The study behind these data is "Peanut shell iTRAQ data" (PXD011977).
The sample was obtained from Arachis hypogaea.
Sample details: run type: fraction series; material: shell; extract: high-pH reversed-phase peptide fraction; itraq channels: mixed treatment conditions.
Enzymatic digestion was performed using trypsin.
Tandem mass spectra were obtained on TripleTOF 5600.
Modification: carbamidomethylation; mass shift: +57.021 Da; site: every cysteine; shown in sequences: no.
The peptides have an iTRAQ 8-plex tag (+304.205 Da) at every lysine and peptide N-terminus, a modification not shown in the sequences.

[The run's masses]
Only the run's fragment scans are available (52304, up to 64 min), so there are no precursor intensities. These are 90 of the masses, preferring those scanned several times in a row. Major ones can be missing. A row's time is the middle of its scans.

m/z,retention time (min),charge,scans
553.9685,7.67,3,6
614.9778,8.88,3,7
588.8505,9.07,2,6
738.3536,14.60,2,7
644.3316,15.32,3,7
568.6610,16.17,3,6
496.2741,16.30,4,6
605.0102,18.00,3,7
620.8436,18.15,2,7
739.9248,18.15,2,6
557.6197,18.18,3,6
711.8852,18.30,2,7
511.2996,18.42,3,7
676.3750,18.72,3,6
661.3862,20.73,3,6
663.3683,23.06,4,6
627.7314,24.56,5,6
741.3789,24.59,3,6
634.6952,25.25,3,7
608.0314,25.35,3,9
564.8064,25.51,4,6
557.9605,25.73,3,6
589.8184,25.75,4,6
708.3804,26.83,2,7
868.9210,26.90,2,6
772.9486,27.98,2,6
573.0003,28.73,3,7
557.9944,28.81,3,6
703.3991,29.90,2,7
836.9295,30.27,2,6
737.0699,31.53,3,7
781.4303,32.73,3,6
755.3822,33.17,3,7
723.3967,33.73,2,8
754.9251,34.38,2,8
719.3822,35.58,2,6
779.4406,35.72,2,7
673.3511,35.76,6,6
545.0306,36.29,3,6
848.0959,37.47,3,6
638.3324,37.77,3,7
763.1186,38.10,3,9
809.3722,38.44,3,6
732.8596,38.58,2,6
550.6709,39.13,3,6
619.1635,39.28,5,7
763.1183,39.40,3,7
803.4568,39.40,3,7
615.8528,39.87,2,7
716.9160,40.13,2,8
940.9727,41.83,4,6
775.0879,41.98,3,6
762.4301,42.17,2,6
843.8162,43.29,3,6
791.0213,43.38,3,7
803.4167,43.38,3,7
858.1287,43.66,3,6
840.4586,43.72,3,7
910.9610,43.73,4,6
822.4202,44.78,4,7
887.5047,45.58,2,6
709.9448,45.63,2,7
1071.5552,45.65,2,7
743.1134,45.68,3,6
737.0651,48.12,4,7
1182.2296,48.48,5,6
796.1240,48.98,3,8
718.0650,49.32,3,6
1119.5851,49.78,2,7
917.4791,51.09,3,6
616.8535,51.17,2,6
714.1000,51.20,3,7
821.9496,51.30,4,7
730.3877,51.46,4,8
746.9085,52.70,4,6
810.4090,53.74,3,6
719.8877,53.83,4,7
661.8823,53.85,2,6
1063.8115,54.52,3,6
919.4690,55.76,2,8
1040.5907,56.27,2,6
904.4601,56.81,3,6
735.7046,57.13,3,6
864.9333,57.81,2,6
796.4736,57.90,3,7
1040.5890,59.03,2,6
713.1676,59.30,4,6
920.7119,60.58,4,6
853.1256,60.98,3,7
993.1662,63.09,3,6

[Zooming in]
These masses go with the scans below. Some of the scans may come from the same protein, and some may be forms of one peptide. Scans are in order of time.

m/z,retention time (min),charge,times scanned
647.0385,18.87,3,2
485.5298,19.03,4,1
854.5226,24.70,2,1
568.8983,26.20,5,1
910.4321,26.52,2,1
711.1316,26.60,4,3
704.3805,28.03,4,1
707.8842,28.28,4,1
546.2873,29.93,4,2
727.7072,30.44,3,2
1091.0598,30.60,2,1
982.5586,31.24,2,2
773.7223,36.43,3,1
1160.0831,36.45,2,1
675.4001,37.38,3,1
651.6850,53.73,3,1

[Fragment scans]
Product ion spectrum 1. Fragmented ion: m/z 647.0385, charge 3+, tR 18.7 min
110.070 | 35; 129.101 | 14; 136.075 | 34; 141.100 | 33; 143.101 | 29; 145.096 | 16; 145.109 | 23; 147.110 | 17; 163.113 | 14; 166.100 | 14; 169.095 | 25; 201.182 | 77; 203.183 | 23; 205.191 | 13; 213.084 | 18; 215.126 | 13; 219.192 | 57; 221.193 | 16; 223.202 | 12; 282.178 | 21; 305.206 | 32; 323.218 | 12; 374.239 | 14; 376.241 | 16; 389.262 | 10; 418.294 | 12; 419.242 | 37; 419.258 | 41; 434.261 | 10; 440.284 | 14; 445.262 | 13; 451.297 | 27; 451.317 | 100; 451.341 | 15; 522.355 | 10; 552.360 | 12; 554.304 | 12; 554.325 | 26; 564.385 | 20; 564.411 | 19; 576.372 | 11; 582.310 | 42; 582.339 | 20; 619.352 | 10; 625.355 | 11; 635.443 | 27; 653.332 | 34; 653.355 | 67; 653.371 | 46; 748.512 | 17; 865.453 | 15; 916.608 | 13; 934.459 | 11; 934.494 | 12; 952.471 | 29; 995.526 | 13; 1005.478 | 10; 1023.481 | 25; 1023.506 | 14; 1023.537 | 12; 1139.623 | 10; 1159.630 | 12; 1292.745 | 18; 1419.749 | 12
Peptide candidates:
- NYAPDSAPALAIK (99%)
Peaks accounted for:
451.317 y1 +K
564.411 y2 +I
635.443 y3 +A
748.512 y4 +L
916.608 y6 +PA
419.258 b1 +N
582.310 b2 +Y
653.355 b3 +A
865.453 b5 +PD
952.471 b6 +S
1023.506 b7 +A
934.459 b6-H2O
1005.478 b7-H2O
554.325 a2
625.355 a3
136.075 imm Y

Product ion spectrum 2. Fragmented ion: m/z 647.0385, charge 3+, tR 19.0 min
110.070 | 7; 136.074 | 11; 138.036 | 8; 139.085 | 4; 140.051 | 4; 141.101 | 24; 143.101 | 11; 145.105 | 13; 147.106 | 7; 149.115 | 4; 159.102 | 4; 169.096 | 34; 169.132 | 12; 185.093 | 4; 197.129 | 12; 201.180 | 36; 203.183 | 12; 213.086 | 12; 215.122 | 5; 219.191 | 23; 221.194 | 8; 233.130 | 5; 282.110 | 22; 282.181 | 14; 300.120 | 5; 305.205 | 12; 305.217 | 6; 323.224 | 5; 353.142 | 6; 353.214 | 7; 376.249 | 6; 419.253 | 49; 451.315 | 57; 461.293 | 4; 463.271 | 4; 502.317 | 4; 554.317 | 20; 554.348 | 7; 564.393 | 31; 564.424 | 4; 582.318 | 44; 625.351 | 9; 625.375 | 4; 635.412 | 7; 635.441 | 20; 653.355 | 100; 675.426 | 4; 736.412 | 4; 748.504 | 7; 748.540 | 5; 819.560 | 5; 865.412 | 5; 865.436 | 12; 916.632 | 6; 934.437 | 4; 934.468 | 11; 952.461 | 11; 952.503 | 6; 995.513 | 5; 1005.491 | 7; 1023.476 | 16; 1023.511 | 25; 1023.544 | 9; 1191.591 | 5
Same precursor as scan 1 and at about the same time. Shared peaks include that scan's b1, b2, b3, b5, b6, b7, y1 and y3.
Peptide candidates:
- NYAPDSAPALAIK (99%)
Peaks accounted for:
451.315 y1 +K
564.393 y2 +I
635.441 y3 +A
819.560 y5 +AL
419.253 b1 +N
582.318 b2 +Y
653.355 b3 +A
865.436 b5 +PD
952.461 b6 +S
1023.511 b7 +A
1191.591 b9 +PA
934.468 b6-H2O
1005.491 b7-H2O
554.317 a2
625.351 a3
995.513 a7
141.101 AP-CO internal
169.096 AP internal
185.093 PD-CO internal
213.086 PD internal
282.110 PDS-H2O internal
282.181 PAL internal
300.120 PDS internal
136.074 imm Y

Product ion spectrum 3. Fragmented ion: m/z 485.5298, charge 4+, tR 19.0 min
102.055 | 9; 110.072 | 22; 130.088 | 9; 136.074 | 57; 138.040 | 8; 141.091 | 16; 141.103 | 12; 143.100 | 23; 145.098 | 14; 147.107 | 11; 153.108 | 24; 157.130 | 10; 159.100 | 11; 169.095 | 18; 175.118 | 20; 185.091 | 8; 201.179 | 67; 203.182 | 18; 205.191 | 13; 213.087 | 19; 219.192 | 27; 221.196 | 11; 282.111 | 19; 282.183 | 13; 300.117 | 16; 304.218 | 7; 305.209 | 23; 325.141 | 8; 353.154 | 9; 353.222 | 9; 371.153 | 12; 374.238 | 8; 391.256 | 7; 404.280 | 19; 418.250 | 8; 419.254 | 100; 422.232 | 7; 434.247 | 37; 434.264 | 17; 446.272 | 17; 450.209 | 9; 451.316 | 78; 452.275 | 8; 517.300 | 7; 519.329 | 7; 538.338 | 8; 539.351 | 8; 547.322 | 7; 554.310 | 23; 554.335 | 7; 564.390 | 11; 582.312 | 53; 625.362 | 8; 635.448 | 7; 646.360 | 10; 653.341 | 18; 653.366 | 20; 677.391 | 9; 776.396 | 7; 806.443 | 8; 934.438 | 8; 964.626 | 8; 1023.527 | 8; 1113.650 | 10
Same neutral mass as scan 1, at another charge and at about the same time. Shared peaks include that scan's b1, b2, b3, y1 and y3.
Peptide candidates:
- NYAPDSAPALAIK (90%)
Peaks accounted for:
451.316 y1 +K
635.448 y3 +AI
419.254 b1 +N
582.312 b2 +Y
653.366 b3 +A
391.256 a1
554.335 a2
625.362 a3
300.117 PDS internal
371.153 APDS internal
136.074 imm Y
305.209 tag ion

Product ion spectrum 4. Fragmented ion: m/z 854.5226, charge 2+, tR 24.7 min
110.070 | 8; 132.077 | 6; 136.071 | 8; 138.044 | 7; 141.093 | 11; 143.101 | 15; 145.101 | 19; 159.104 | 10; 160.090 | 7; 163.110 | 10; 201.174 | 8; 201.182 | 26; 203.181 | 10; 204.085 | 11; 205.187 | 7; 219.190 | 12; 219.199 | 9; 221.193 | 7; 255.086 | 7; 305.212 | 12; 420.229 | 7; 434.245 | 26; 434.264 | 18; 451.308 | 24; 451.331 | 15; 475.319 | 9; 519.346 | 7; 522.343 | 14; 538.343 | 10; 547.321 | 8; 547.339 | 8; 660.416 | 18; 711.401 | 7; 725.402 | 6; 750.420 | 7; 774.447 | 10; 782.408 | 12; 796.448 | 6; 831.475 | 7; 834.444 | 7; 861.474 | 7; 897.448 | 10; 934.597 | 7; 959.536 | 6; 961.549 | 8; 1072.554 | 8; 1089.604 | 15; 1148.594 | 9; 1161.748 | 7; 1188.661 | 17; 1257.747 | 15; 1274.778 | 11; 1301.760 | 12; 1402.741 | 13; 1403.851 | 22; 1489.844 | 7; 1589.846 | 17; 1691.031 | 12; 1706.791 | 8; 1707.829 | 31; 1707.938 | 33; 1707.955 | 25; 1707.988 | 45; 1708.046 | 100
Peptide candidates:
- ELLNGELIAK (90%)
Peaks accounted for:
451.308 y1 +K
522.343 y2 +A
934.597 y6
1274.778 y9 +LLN
434.245 b1 +E
547.339 b2 +L
660.416 b3 +L
774.447 b4 +N
831.475 b5 +G
1257.747 b9
519.346 a2
1708.046 precursor
305.212 tag ion

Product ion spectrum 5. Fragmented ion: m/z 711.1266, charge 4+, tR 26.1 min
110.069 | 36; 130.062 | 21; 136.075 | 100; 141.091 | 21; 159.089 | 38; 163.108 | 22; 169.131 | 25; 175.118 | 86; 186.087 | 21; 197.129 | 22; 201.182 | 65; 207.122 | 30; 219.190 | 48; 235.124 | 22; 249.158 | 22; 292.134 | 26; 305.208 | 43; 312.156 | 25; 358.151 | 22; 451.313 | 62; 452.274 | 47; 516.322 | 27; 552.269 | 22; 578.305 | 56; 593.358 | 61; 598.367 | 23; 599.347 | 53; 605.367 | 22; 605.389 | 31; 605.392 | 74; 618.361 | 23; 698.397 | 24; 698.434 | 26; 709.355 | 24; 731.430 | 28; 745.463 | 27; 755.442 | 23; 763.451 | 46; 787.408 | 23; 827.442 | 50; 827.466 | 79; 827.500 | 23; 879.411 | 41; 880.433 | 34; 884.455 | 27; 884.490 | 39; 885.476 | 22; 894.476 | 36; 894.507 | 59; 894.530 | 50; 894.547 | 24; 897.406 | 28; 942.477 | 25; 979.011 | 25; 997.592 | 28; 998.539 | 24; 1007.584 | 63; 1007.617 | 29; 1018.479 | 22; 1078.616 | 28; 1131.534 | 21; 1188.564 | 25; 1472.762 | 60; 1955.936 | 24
Peptide candidates:
- FFVGEPVWTPYNRPHDHLPAR picked at isotope +2 (99%)
Peaks accounted for:
175.118 y1 +R
593.358 y5
942.477 y8 +PHD
1472.762 y12
787.408 y13²⁺ +T
880.433 y14²⁺ +W
452.274 b1 +F
599.347 b2 +F
755.442 b4 +VG
884.490 b5 +E
827.442 y7-H2O
110.069 imm H
136.075 imm Y
159.089 imm W

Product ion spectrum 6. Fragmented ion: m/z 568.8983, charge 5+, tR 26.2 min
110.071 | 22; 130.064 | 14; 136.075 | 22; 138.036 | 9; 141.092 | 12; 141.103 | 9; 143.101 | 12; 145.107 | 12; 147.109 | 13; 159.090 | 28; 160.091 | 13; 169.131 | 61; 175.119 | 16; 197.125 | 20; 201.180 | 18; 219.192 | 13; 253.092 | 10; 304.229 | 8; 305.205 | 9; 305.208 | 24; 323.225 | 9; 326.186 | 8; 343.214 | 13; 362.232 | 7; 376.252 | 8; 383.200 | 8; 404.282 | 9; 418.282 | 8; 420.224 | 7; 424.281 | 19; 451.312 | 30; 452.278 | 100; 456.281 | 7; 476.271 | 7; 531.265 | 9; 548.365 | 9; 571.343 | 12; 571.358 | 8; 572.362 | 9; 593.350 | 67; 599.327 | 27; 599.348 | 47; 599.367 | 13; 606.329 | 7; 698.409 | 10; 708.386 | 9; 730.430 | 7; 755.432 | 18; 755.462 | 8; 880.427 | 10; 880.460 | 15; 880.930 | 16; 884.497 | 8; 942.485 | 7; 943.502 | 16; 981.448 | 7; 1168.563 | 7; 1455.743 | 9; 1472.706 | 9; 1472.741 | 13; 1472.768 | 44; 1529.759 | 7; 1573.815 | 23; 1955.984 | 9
Peptide candidates:
- FFVGEPVWTPYNRPHDHLPAR picked at isotope +1 (98%)
Peaks accounted for:
175.119 y1 +R
343.214 y3 +PA
593.350 y5 +HL
708.386 y6 +D
942.485 y8 +PH
1472.741 y12
1573.815 y13 +T
880.427 y14²⁺ +W
1955.984 y16 +PV
452.278 b1 +F
599.348 b2 +F
698.409 b3 +V
755.432 b4 +G
884.497 b5 +E
326.186 y3-NH3
1455.743 y12-NH3
424.281 a1
571.358 a2
253.092 HD internal
531.265 PYNR internal
110.071 imm H
136.075 imm Y
159.090 imm W
572.362 a2 13C
880.930 y14²⁺ 13C

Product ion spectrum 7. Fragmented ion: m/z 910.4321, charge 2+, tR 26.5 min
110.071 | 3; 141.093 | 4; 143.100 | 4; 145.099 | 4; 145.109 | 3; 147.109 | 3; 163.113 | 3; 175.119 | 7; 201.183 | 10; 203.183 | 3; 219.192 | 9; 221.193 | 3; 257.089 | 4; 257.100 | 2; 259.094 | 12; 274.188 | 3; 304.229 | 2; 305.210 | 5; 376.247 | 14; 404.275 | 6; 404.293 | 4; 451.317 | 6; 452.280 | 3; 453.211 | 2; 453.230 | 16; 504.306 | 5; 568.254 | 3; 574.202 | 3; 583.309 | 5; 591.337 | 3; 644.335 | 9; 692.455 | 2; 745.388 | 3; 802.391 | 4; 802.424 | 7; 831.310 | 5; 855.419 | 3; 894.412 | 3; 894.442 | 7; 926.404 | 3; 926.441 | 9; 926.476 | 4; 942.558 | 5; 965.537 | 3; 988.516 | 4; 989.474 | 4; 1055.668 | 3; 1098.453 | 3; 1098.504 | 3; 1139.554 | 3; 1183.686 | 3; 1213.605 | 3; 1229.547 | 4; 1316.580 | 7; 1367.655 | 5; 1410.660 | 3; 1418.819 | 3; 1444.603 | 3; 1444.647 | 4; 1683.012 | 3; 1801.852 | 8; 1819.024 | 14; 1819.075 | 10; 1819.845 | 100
Peptide candidates:
- AQSMGDASSLDFMR (99%)
Peaks accounted for:
175.119 y1 +R
453.230 y3 +FM
568.254 y4 +D
855.419 y7 +SSL
926.441 y8 +A
1098.504 y10 +GD
1229.547 y11 +M
1316.580 y12 +S
1444.603 y13 +Q
376.247 b1 +A
504.306 b2 +Q
591.337 b3 +S
894.442 b6 +MGD
1367.655 b11

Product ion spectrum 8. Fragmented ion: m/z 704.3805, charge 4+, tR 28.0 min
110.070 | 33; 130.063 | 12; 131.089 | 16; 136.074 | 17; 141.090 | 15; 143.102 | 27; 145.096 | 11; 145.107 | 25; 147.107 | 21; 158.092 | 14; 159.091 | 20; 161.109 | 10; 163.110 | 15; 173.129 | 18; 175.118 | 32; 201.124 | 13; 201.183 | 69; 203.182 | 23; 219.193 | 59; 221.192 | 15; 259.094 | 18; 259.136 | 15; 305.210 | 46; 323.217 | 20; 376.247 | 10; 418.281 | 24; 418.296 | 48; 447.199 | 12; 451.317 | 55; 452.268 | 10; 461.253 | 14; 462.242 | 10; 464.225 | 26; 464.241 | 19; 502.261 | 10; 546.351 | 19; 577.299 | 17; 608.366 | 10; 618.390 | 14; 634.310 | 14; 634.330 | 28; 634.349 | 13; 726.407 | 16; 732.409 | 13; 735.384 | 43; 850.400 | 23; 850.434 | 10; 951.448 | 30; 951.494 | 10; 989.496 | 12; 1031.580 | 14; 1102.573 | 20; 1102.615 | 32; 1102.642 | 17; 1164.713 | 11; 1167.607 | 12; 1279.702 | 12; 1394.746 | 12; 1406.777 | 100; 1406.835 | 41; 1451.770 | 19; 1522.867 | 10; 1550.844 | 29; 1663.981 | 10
Peptide candidates:
- IQADKDN[Deamidated]GVISITDTGIGMTR (90%)
Peaks accounted for:
175.118 y1 +R
464.225 y4 +GMT
577.299 y5 +I
634.330 y6 +G
735.384 y7 +T
850.400 y8 +D
951.448 y9 +T
418.296 b1 +I
546.351 b2 +Q
732.409 b4 +AD
1164.713 b5 +K
1394.746 b7 +DN[Deamidated]
1451.770 b8 +G
726.407 b8²⁺
1550.844 b9 +V
158.092 y1-NH3
259.136 y2-NH3
447.199 y4-NH3
1031.580 b14-H2O²⁺
1167.607 b17-NH3²⁺
1522.867 a9
305.210 tag ion

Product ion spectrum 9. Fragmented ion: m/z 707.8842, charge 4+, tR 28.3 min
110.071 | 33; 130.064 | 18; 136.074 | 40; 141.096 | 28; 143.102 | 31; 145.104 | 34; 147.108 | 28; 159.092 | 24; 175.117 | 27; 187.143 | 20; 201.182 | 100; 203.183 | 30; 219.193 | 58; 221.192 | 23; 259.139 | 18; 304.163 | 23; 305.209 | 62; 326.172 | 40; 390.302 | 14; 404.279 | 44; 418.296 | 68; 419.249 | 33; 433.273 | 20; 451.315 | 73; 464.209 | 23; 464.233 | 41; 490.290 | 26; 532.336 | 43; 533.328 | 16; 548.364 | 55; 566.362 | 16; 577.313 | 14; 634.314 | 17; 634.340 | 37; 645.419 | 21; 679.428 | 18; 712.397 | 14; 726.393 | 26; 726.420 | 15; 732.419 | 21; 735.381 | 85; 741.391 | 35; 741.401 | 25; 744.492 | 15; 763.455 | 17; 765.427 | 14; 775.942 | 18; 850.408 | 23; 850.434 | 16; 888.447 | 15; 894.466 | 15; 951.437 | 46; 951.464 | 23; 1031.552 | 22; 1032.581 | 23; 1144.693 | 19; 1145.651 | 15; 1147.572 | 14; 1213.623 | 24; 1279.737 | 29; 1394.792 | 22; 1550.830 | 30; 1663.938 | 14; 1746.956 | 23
Peptide candidates:
- IQADKDN[Deamidated]GVITITDTGIGMTR (95%)
Peaks accounted for:
175.117 y1 +R
464.233 y4 +GMT
577.313 y5 +I
634.340 y6 +G
735.381 y7 +T
850.408 y8 +D
951.464 y9 +T
418.296 b1 +I
732.419 b4 +QAD
1279.737 b6 +KD
1394.792 b7 +N[Deamidated]
726.393 b8²⁺ +G
775.942 b9²⁺ +V
1663.938 b10 +I
259.139 y2-NH3
1147.572 y11-H2O
1746.956 b11-H2O
390.302 a1

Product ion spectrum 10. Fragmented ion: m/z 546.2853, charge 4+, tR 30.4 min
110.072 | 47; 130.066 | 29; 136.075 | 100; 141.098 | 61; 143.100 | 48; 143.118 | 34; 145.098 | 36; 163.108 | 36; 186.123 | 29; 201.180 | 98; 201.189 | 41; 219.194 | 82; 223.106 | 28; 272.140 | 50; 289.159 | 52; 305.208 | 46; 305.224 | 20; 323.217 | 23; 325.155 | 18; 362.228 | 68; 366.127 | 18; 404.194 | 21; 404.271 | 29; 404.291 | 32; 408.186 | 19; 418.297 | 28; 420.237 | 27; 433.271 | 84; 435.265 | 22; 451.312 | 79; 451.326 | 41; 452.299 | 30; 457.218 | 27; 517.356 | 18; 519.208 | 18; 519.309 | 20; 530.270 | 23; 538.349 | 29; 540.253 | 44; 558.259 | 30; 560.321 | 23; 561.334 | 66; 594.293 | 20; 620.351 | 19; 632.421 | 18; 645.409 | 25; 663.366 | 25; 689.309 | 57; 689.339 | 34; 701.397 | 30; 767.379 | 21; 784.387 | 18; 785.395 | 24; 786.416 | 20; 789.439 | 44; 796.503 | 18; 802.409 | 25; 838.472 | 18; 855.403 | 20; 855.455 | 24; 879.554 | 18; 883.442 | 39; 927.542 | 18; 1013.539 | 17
Peptide candidates:
- GAQLDPTGSTFLGLDDNR picked at isotope +1 (99%)
Peaks accounted for:
289.159 y2 +NR
404.194 y3 +D
519.208 y4 +D
689.309 y6 +GL
802.409 y7 +L
362.228 b1 +G
433.271 b2 +A
561.334 b3 +Q
789.439 b5 +LD
272.140 y2-NH3
784.387 y7-H2O
785.395 y7-H2O 13C

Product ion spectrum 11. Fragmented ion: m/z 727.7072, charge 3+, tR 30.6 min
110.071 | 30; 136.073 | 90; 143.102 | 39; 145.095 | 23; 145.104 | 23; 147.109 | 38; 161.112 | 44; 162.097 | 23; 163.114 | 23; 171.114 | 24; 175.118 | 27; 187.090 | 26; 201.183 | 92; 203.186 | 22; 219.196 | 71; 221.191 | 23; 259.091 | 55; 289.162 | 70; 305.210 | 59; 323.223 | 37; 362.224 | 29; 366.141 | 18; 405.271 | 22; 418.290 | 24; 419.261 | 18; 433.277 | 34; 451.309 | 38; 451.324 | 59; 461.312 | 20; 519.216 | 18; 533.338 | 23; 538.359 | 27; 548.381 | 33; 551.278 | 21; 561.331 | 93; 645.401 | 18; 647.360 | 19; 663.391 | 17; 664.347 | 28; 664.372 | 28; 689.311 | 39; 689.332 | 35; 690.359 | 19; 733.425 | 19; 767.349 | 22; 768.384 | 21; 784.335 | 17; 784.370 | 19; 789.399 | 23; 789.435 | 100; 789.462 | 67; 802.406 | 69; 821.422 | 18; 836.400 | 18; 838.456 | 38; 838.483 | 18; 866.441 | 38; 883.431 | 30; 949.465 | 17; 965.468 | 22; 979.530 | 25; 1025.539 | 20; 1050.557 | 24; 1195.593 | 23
Peptide candidates:
- GAQLDPTGSTFLGLDDNR (99%)
Peaks accounted for:
175.118 y1 +R
289.162 y2 +N
519.216 y4 +DD
689.311 y6 +GL
802.406 y7 +L
949.465 y8 +F
433.277 b2 +GA
561.331 b3 +Q
789.435 b5 +LD
405.271 a2
533.338 a3
305.210 tag ion

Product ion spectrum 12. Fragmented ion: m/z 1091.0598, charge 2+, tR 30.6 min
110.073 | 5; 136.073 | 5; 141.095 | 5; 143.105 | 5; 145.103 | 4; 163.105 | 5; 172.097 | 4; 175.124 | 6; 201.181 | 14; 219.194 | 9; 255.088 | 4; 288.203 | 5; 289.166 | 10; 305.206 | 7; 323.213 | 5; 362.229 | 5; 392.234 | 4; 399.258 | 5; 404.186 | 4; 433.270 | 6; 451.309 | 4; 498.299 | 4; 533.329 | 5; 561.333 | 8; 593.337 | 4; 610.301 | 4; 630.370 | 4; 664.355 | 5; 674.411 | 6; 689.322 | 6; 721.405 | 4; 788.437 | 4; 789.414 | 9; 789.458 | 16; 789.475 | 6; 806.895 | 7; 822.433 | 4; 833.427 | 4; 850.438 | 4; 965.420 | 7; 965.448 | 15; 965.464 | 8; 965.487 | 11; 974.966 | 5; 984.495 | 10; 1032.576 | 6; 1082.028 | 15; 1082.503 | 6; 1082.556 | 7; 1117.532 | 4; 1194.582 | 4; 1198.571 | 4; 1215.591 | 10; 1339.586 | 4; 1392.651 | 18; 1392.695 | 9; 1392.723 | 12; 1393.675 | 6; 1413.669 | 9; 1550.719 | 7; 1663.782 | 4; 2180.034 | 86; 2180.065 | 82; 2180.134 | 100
The same neutral mass as scan 11, in a different charge state and at about the same time. Recurring here: that scan's b2, b3, y2 and y6.
Peptide candidates:
- GAQLDPTGSTFLGLDDNR (90%)
Peaks accounted for:
289.166 y2 +NR
404.186 y3 +D
689.322 y6 +GLD
1194.582 y11
1392.695 y13 +PT
362.229 b1 +G
433.270 b2 +A
561.333 b3 +Q
674.411 b4 +L
533.329 a3
1082.556 precursor-NH3²⁺

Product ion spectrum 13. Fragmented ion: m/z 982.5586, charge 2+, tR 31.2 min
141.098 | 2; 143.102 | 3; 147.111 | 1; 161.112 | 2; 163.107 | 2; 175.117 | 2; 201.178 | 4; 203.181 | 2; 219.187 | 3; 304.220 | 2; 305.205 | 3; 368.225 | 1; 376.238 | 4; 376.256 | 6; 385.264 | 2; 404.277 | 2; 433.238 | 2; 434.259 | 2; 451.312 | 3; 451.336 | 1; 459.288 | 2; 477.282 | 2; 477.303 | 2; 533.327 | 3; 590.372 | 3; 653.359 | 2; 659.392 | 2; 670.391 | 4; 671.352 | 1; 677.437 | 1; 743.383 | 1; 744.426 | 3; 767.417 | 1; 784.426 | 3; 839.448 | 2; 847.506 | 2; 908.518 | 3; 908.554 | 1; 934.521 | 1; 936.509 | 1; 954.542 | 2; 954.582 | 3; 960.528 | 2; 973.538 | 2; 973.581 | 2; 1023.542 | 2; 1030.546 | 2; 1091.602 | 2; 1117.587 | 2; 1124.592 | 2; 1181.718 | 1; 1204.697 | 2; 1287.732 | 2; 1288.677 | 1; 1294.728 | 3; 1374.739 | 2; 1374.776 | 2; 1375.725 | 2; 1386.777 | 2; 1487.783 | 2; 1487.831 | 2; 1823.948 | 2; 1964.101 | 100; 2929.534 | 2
Peptide candidates:
- ATLSGISFVNPSTPIR (90%)
Peaks accounted for:
175.117 y1 +R
670.391 y6
784.426 y7 +N
1117.587 y10 +SFV
1374.739 y13 +SGI
1487.831 y14 +L
744.426 y14²⁺
376.256 b1 +A
477.303 b2 +T
590.372 b3 +L
847.506 b6 +SGI
1294.728 b10
368.225 y3-NH3
653.359 y6-NH3
767.417 y7-NH3
459.288 b2-H2O
659.392 b4-H2O
973.538 precursor-H2O²⁺
1964.101 precursor

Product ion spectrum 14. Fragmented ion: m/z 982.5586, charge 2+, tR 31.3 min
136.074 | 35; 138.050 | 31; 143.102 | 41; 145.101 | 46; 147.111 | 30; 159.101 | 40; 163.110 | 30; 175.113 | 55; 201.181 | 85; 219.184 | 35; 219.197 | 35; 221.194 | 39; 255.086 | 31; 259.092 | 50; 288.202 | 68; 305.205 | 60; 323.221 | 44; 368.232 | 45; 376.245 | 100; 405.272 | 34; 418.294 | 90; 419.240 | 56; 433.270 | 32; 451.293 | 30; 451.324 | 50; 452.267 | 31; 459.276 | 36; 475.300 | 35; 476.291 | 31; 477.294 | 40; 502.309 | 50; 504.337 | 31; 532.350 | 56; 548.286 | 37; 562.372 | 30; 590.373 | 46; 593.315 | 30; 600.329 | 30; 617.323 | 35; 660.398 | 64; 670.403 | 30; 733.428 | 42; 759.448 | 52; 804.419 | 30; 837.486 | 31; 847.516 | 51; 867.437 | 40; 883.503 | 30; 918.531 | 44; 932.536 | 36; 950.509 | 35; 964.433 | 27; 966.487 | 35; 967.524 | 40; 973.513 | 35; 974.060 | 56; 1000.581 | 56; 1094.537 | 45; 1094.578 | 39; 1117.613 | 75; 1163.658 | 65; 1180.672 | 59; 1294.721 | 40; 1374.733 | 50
Same precursor as scan 13 and at about the same time. Recurring here: that scan's b2, b3, b6, b10 and y13.
Peptide candidates:
- ATLSGISFVNPSTPIR (99%)
Peaks accounted for:
288.202 y2 +IR
883.503 y8
1117.613 y10 +SF
1374.733 y13 +SGI
376.245 b1 +A
477.294 b2 +T
590.373 b3 +L
847.516 b6 +SGI
1180.672 b9 +SFV
1294.721 b10 +N
368.232 y3-NH3
459.276 b2-H2O
562.372 a3
974.060 precursor-NH3²⁺

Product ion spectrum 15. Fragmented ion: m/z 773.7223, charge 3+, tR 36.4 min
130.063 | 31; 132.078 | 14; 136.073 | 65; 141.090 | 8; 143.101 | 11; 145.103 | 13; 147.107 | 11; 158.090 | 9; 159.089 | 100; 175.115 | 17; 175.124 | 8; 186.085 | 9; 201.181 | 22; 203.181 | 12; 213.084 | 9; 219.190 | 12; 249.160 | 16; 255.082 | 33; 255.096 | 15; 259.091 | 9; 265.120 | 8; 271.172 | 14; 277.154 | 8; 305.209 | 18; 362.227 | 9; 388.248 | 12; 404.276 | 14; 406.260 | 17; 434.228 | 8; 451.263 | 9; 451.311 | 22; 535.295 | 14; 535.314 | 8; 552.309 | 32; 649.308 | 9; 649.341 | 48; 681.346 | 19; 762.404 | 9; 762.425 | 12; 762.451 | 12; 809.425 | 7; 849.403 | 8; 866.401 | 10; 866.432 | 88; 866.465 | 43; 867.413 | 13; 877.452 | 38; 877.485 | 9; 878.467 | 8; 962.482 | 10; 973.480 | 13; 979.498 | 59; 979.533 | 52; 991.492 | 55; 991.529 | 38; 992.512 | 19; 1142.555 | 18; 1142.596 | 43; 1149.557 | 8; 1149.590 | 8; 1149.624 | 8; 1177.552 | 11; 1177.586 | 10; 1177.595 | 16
Peptide candidates:
- TENLDNWYLGQETYIR (99%)
Peaks accounted for:
175.115 y1 +R
451.263 y3 +YI
552.309 y4 +T
681.346 y5 +E
809.425 y6 +Q
866.432 y7 +G
979.533 y8 +L
1142.596 y9 +Y
406.260 b1 +T
535.295 b2 +E
649.341 b3 +N
762.425 b4 +L
877.452 b5 +D
991.492 b6 +N
1177.586 b7 +W
158.090 y1-NH3
271.172 y2-NH3
849.403 y7-NH3
962.482 y8-NH3
973.480 b6-H2O
186.085 GQ internal
249.160 YL-CO internal
277.154 YL internal
136.073 imm Y
159.089 imm W
305.209 tag ion

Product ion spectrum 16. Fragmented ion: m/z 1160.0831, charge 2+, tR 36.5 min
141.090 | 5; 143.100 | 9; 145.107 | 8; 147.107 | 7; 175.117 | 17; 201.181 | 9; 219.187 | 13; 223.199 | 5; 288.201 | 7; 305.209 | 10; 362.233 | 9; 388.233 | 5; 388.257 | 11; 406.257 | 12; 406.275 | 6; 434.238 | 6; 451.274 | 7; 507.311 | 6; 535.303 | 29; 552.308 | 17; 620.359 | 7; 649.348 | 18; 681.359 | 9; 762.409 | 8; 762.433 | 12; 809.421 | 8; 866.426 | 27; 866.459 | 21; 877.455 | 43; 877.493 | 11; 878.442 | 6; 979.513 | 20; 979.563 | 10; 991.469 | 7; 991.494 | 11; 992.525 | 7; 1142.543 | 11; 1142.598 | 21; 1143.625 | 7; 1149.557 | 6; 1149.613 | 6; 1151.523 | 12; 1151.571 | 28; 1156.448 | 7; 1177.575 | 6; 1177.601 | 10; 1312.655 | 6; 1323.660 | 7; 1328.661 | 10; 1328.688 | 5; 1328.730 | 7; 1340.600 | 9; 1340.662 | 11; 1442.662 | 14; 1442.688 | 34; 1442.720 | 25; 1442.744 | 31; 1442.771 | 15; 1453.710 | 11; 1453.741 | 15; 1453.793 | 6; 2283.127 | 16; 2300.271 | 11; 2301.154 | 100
The same neutral mass as scan 15, in a different charge state and at about the same time. Shared peaks include that scan's y1, y3, y4, y5, y6, y7, y8 and y9.
Peptide candidates:
- TENLDNWYLGQETYIR (99%)
Peaks accounted for:
175.117 y1 +R
288.201 y2 +I
451.274 y3 +Y
552.308 y4 +T
681.359 y5 +E
809.421 y6 +Q
866.426 y7 +G
979.513 y8 +L
1142.598 y9 +Y
1328.661 y10 +W
1442.720 y11 +N
406.257 b1 +T
535.303 b2 +E
649.348 b3 +N
762.433 b4 +L
877.455 b5 +D
991.494 b6 +N
1177.575 b7 +W
1340.662 b8 +Y
1453.741 b9 +L
434.238 y3-NH3
507.311 a2
1312.655 a8
1151.571 precursor-NH3²⁺

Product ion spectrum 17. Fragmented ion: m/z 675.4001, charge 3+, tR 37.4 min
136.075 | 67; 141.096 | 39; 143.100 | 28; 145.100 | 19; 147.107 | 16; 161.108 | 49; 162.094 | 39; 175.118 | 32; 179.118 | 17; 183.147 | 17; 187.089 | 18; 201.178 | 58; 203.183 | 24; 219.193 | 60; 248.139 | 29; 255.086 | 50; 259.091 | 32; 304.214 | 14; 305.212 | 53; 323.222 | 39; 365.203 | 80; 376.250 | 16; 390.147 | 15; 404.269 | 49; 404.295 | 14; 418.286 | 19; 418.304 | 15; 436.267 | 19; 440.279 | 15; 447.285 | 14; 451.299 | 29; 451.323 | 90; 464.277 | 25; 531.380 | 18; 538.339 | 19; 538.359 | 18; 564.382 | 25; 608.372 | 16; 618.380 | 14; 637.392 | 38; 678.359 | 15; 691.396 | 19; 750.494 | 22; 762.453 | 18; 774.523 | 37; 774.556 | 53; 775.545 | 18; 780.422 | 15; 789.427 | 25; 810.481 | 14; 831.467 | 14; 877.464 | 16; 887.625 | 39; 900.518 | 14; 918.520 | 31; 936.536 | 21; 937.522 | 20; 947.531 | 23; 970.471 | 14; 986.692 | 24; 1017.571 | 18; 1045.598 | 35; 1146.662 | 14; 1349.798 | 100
Peptide candidates:
- LLGSSSSPIQIWK (99%)
Peaks accounted for:
451.323 y1 +K
637.392 y2 +W
750.494 y3 +I
1349.798 y9
418.304 b1 +L
531.380 b2 +L
762.453 b5 +GSS
936.536 b7 +SS
1146.662 b9 +PI
918.520 b7-H2O
305.212 tag ion

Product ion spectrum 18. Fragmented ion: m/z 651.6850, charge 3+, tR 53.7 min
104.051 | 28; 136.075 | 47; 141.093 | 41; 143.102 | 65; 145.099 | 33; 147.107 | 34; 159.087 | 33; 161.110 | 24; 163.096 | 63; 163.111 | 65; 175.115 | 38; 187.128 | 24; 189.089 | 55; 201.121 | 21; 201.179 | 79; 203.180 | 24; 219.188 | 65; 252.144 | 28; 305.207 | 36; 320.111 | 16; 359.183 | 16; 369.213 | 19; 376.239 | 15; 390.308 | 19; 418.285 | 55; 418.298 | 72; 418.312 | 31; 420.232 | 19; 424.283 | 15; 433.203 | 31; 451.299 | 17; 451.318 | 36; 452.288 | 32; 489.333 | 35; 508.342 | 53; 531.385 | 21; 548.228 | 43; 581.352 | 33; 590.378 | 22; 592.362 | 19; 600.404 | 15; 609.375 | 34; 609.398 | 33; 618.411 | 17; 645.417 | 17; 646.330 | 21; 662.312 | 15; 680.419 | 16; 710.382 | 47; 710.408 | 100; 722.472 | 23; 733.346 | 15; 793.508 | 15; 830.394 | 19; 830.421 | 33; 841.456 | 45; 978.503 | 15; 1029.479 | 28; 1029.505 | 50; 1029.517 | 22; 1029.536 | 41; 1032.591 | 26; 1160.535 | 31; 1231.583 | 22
Peptide candidates:
- IYEMMGMALTGK (99%)
Peaks accounted for:
451.318 y1 +K
508.342 y2 +G
609.398 y3 +T
722.472 y4 +L
793.508 y5 +A
418.298 b1 +I
581.352 b2 +Y
710.408 b3 +E
841.456 b4 +M
1029.505 b6 +MG
1160.535 b7 +M
1231.583 b8 +A
592.362 y3-NH3
390.308 a1
320.111 MMG internal
104.051 imm M
136.075 imm Y

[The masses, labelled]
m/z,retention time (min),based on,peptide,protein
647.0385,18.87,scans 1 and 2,NYAPDSAPALAIK,Photosystem I reaction center subunit III (A0A445DIV4)
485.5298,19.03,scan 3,NYAPDSAPALAIK,Photosystem I reaction center subunit III (A0A445DIV4)
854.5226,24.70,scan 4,ELLNGELIAK,Photosystem I reaction center subunit III (A0A445DIV4)
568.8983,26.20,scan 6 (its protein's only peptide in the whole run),FFVGEPVWTPYNRPHDHLPAR picked at isotope +1,Acireductone dioxygenase (A0A444XVW9) (rests on one peptide)
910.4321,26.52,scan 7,AQSMGDASSLDFMR,Uncharacterized protein (A0A444YFP3)
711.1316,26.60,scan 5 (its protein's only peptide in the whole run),FFVGEPVWTPYNRPHDHLPAR picked at isotope +2,Acireductone dioxygenase (A0A444XVW9) (rests on one peptide)
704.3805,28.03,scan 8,IQADKDN[Deamidated]GVISITDTGIGMTR,Uncharacterized protein (A0A444YFP3)
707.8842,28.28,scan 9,IQADKDN[Deamidated]GVITITDTGIGMTR,a variant or close relative of Uncharacterized protein (A0A444YFP3)
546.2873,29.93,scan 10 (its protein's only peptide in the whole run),GAQLDPTGSTFLGLDDNR picked at isotope +1,Uncharacterized protein (A0A445BSA2) (rests on one peptide)
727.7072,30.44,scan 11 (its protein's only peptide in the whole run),GAQLDPTGSTFLGLDDNR,Uncharacterized protein (A0A445BSA2) (rests on one peptide)
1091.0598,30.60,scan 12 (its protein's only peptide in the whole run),GAQLDPTGSTFLGLDDNR,Uncharacterized protein (A0A445BSA2) (rests on one peptide)
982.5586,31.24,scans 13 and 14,ATLSGISFVNPSTPIR,Monocopper oxidase-like protein (A0A445ASR0)
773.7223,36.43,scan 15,TENLDNWYLGQETYIR,Monocopper oxidase-like protein (A0A445ASR0)
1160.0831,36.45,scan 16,TENLDNWYLGQETYIR,Monocopper oxidase-like protein (A0A445ASR0)
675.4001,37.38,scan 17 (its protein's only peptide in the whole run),LLGSSSSPIQIWK,FGGY carbohydrate kinase domain-containing protein (A0A445ENE8) (rests on one peptide)
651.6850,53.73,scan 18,IYEMMGMALTGK,Uncharacterized protein (A0A444YFP3)

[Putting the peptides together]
- Scans 1, 2, 3 and 4: 2 peptides of Photosystem I reaction center subunit III (Ahy_A04g020893, A0A445DIV4). These scans cover residues 104-116 and 216-225 of its 233 residues.
- Scans 7, 8, 9 and 18: 4 peptides of Uncharacterized protein (Ahy_B07g088881, A0A444YFP3) or of its close relatives.
- Scans 13, 14, 15 and 16: 2 peptides of Monocopper oxidase-like protein (Ahy_B01g053834, A0A445ASR0). These scans cover residues 391-406 and 519-534 of its 595 residues.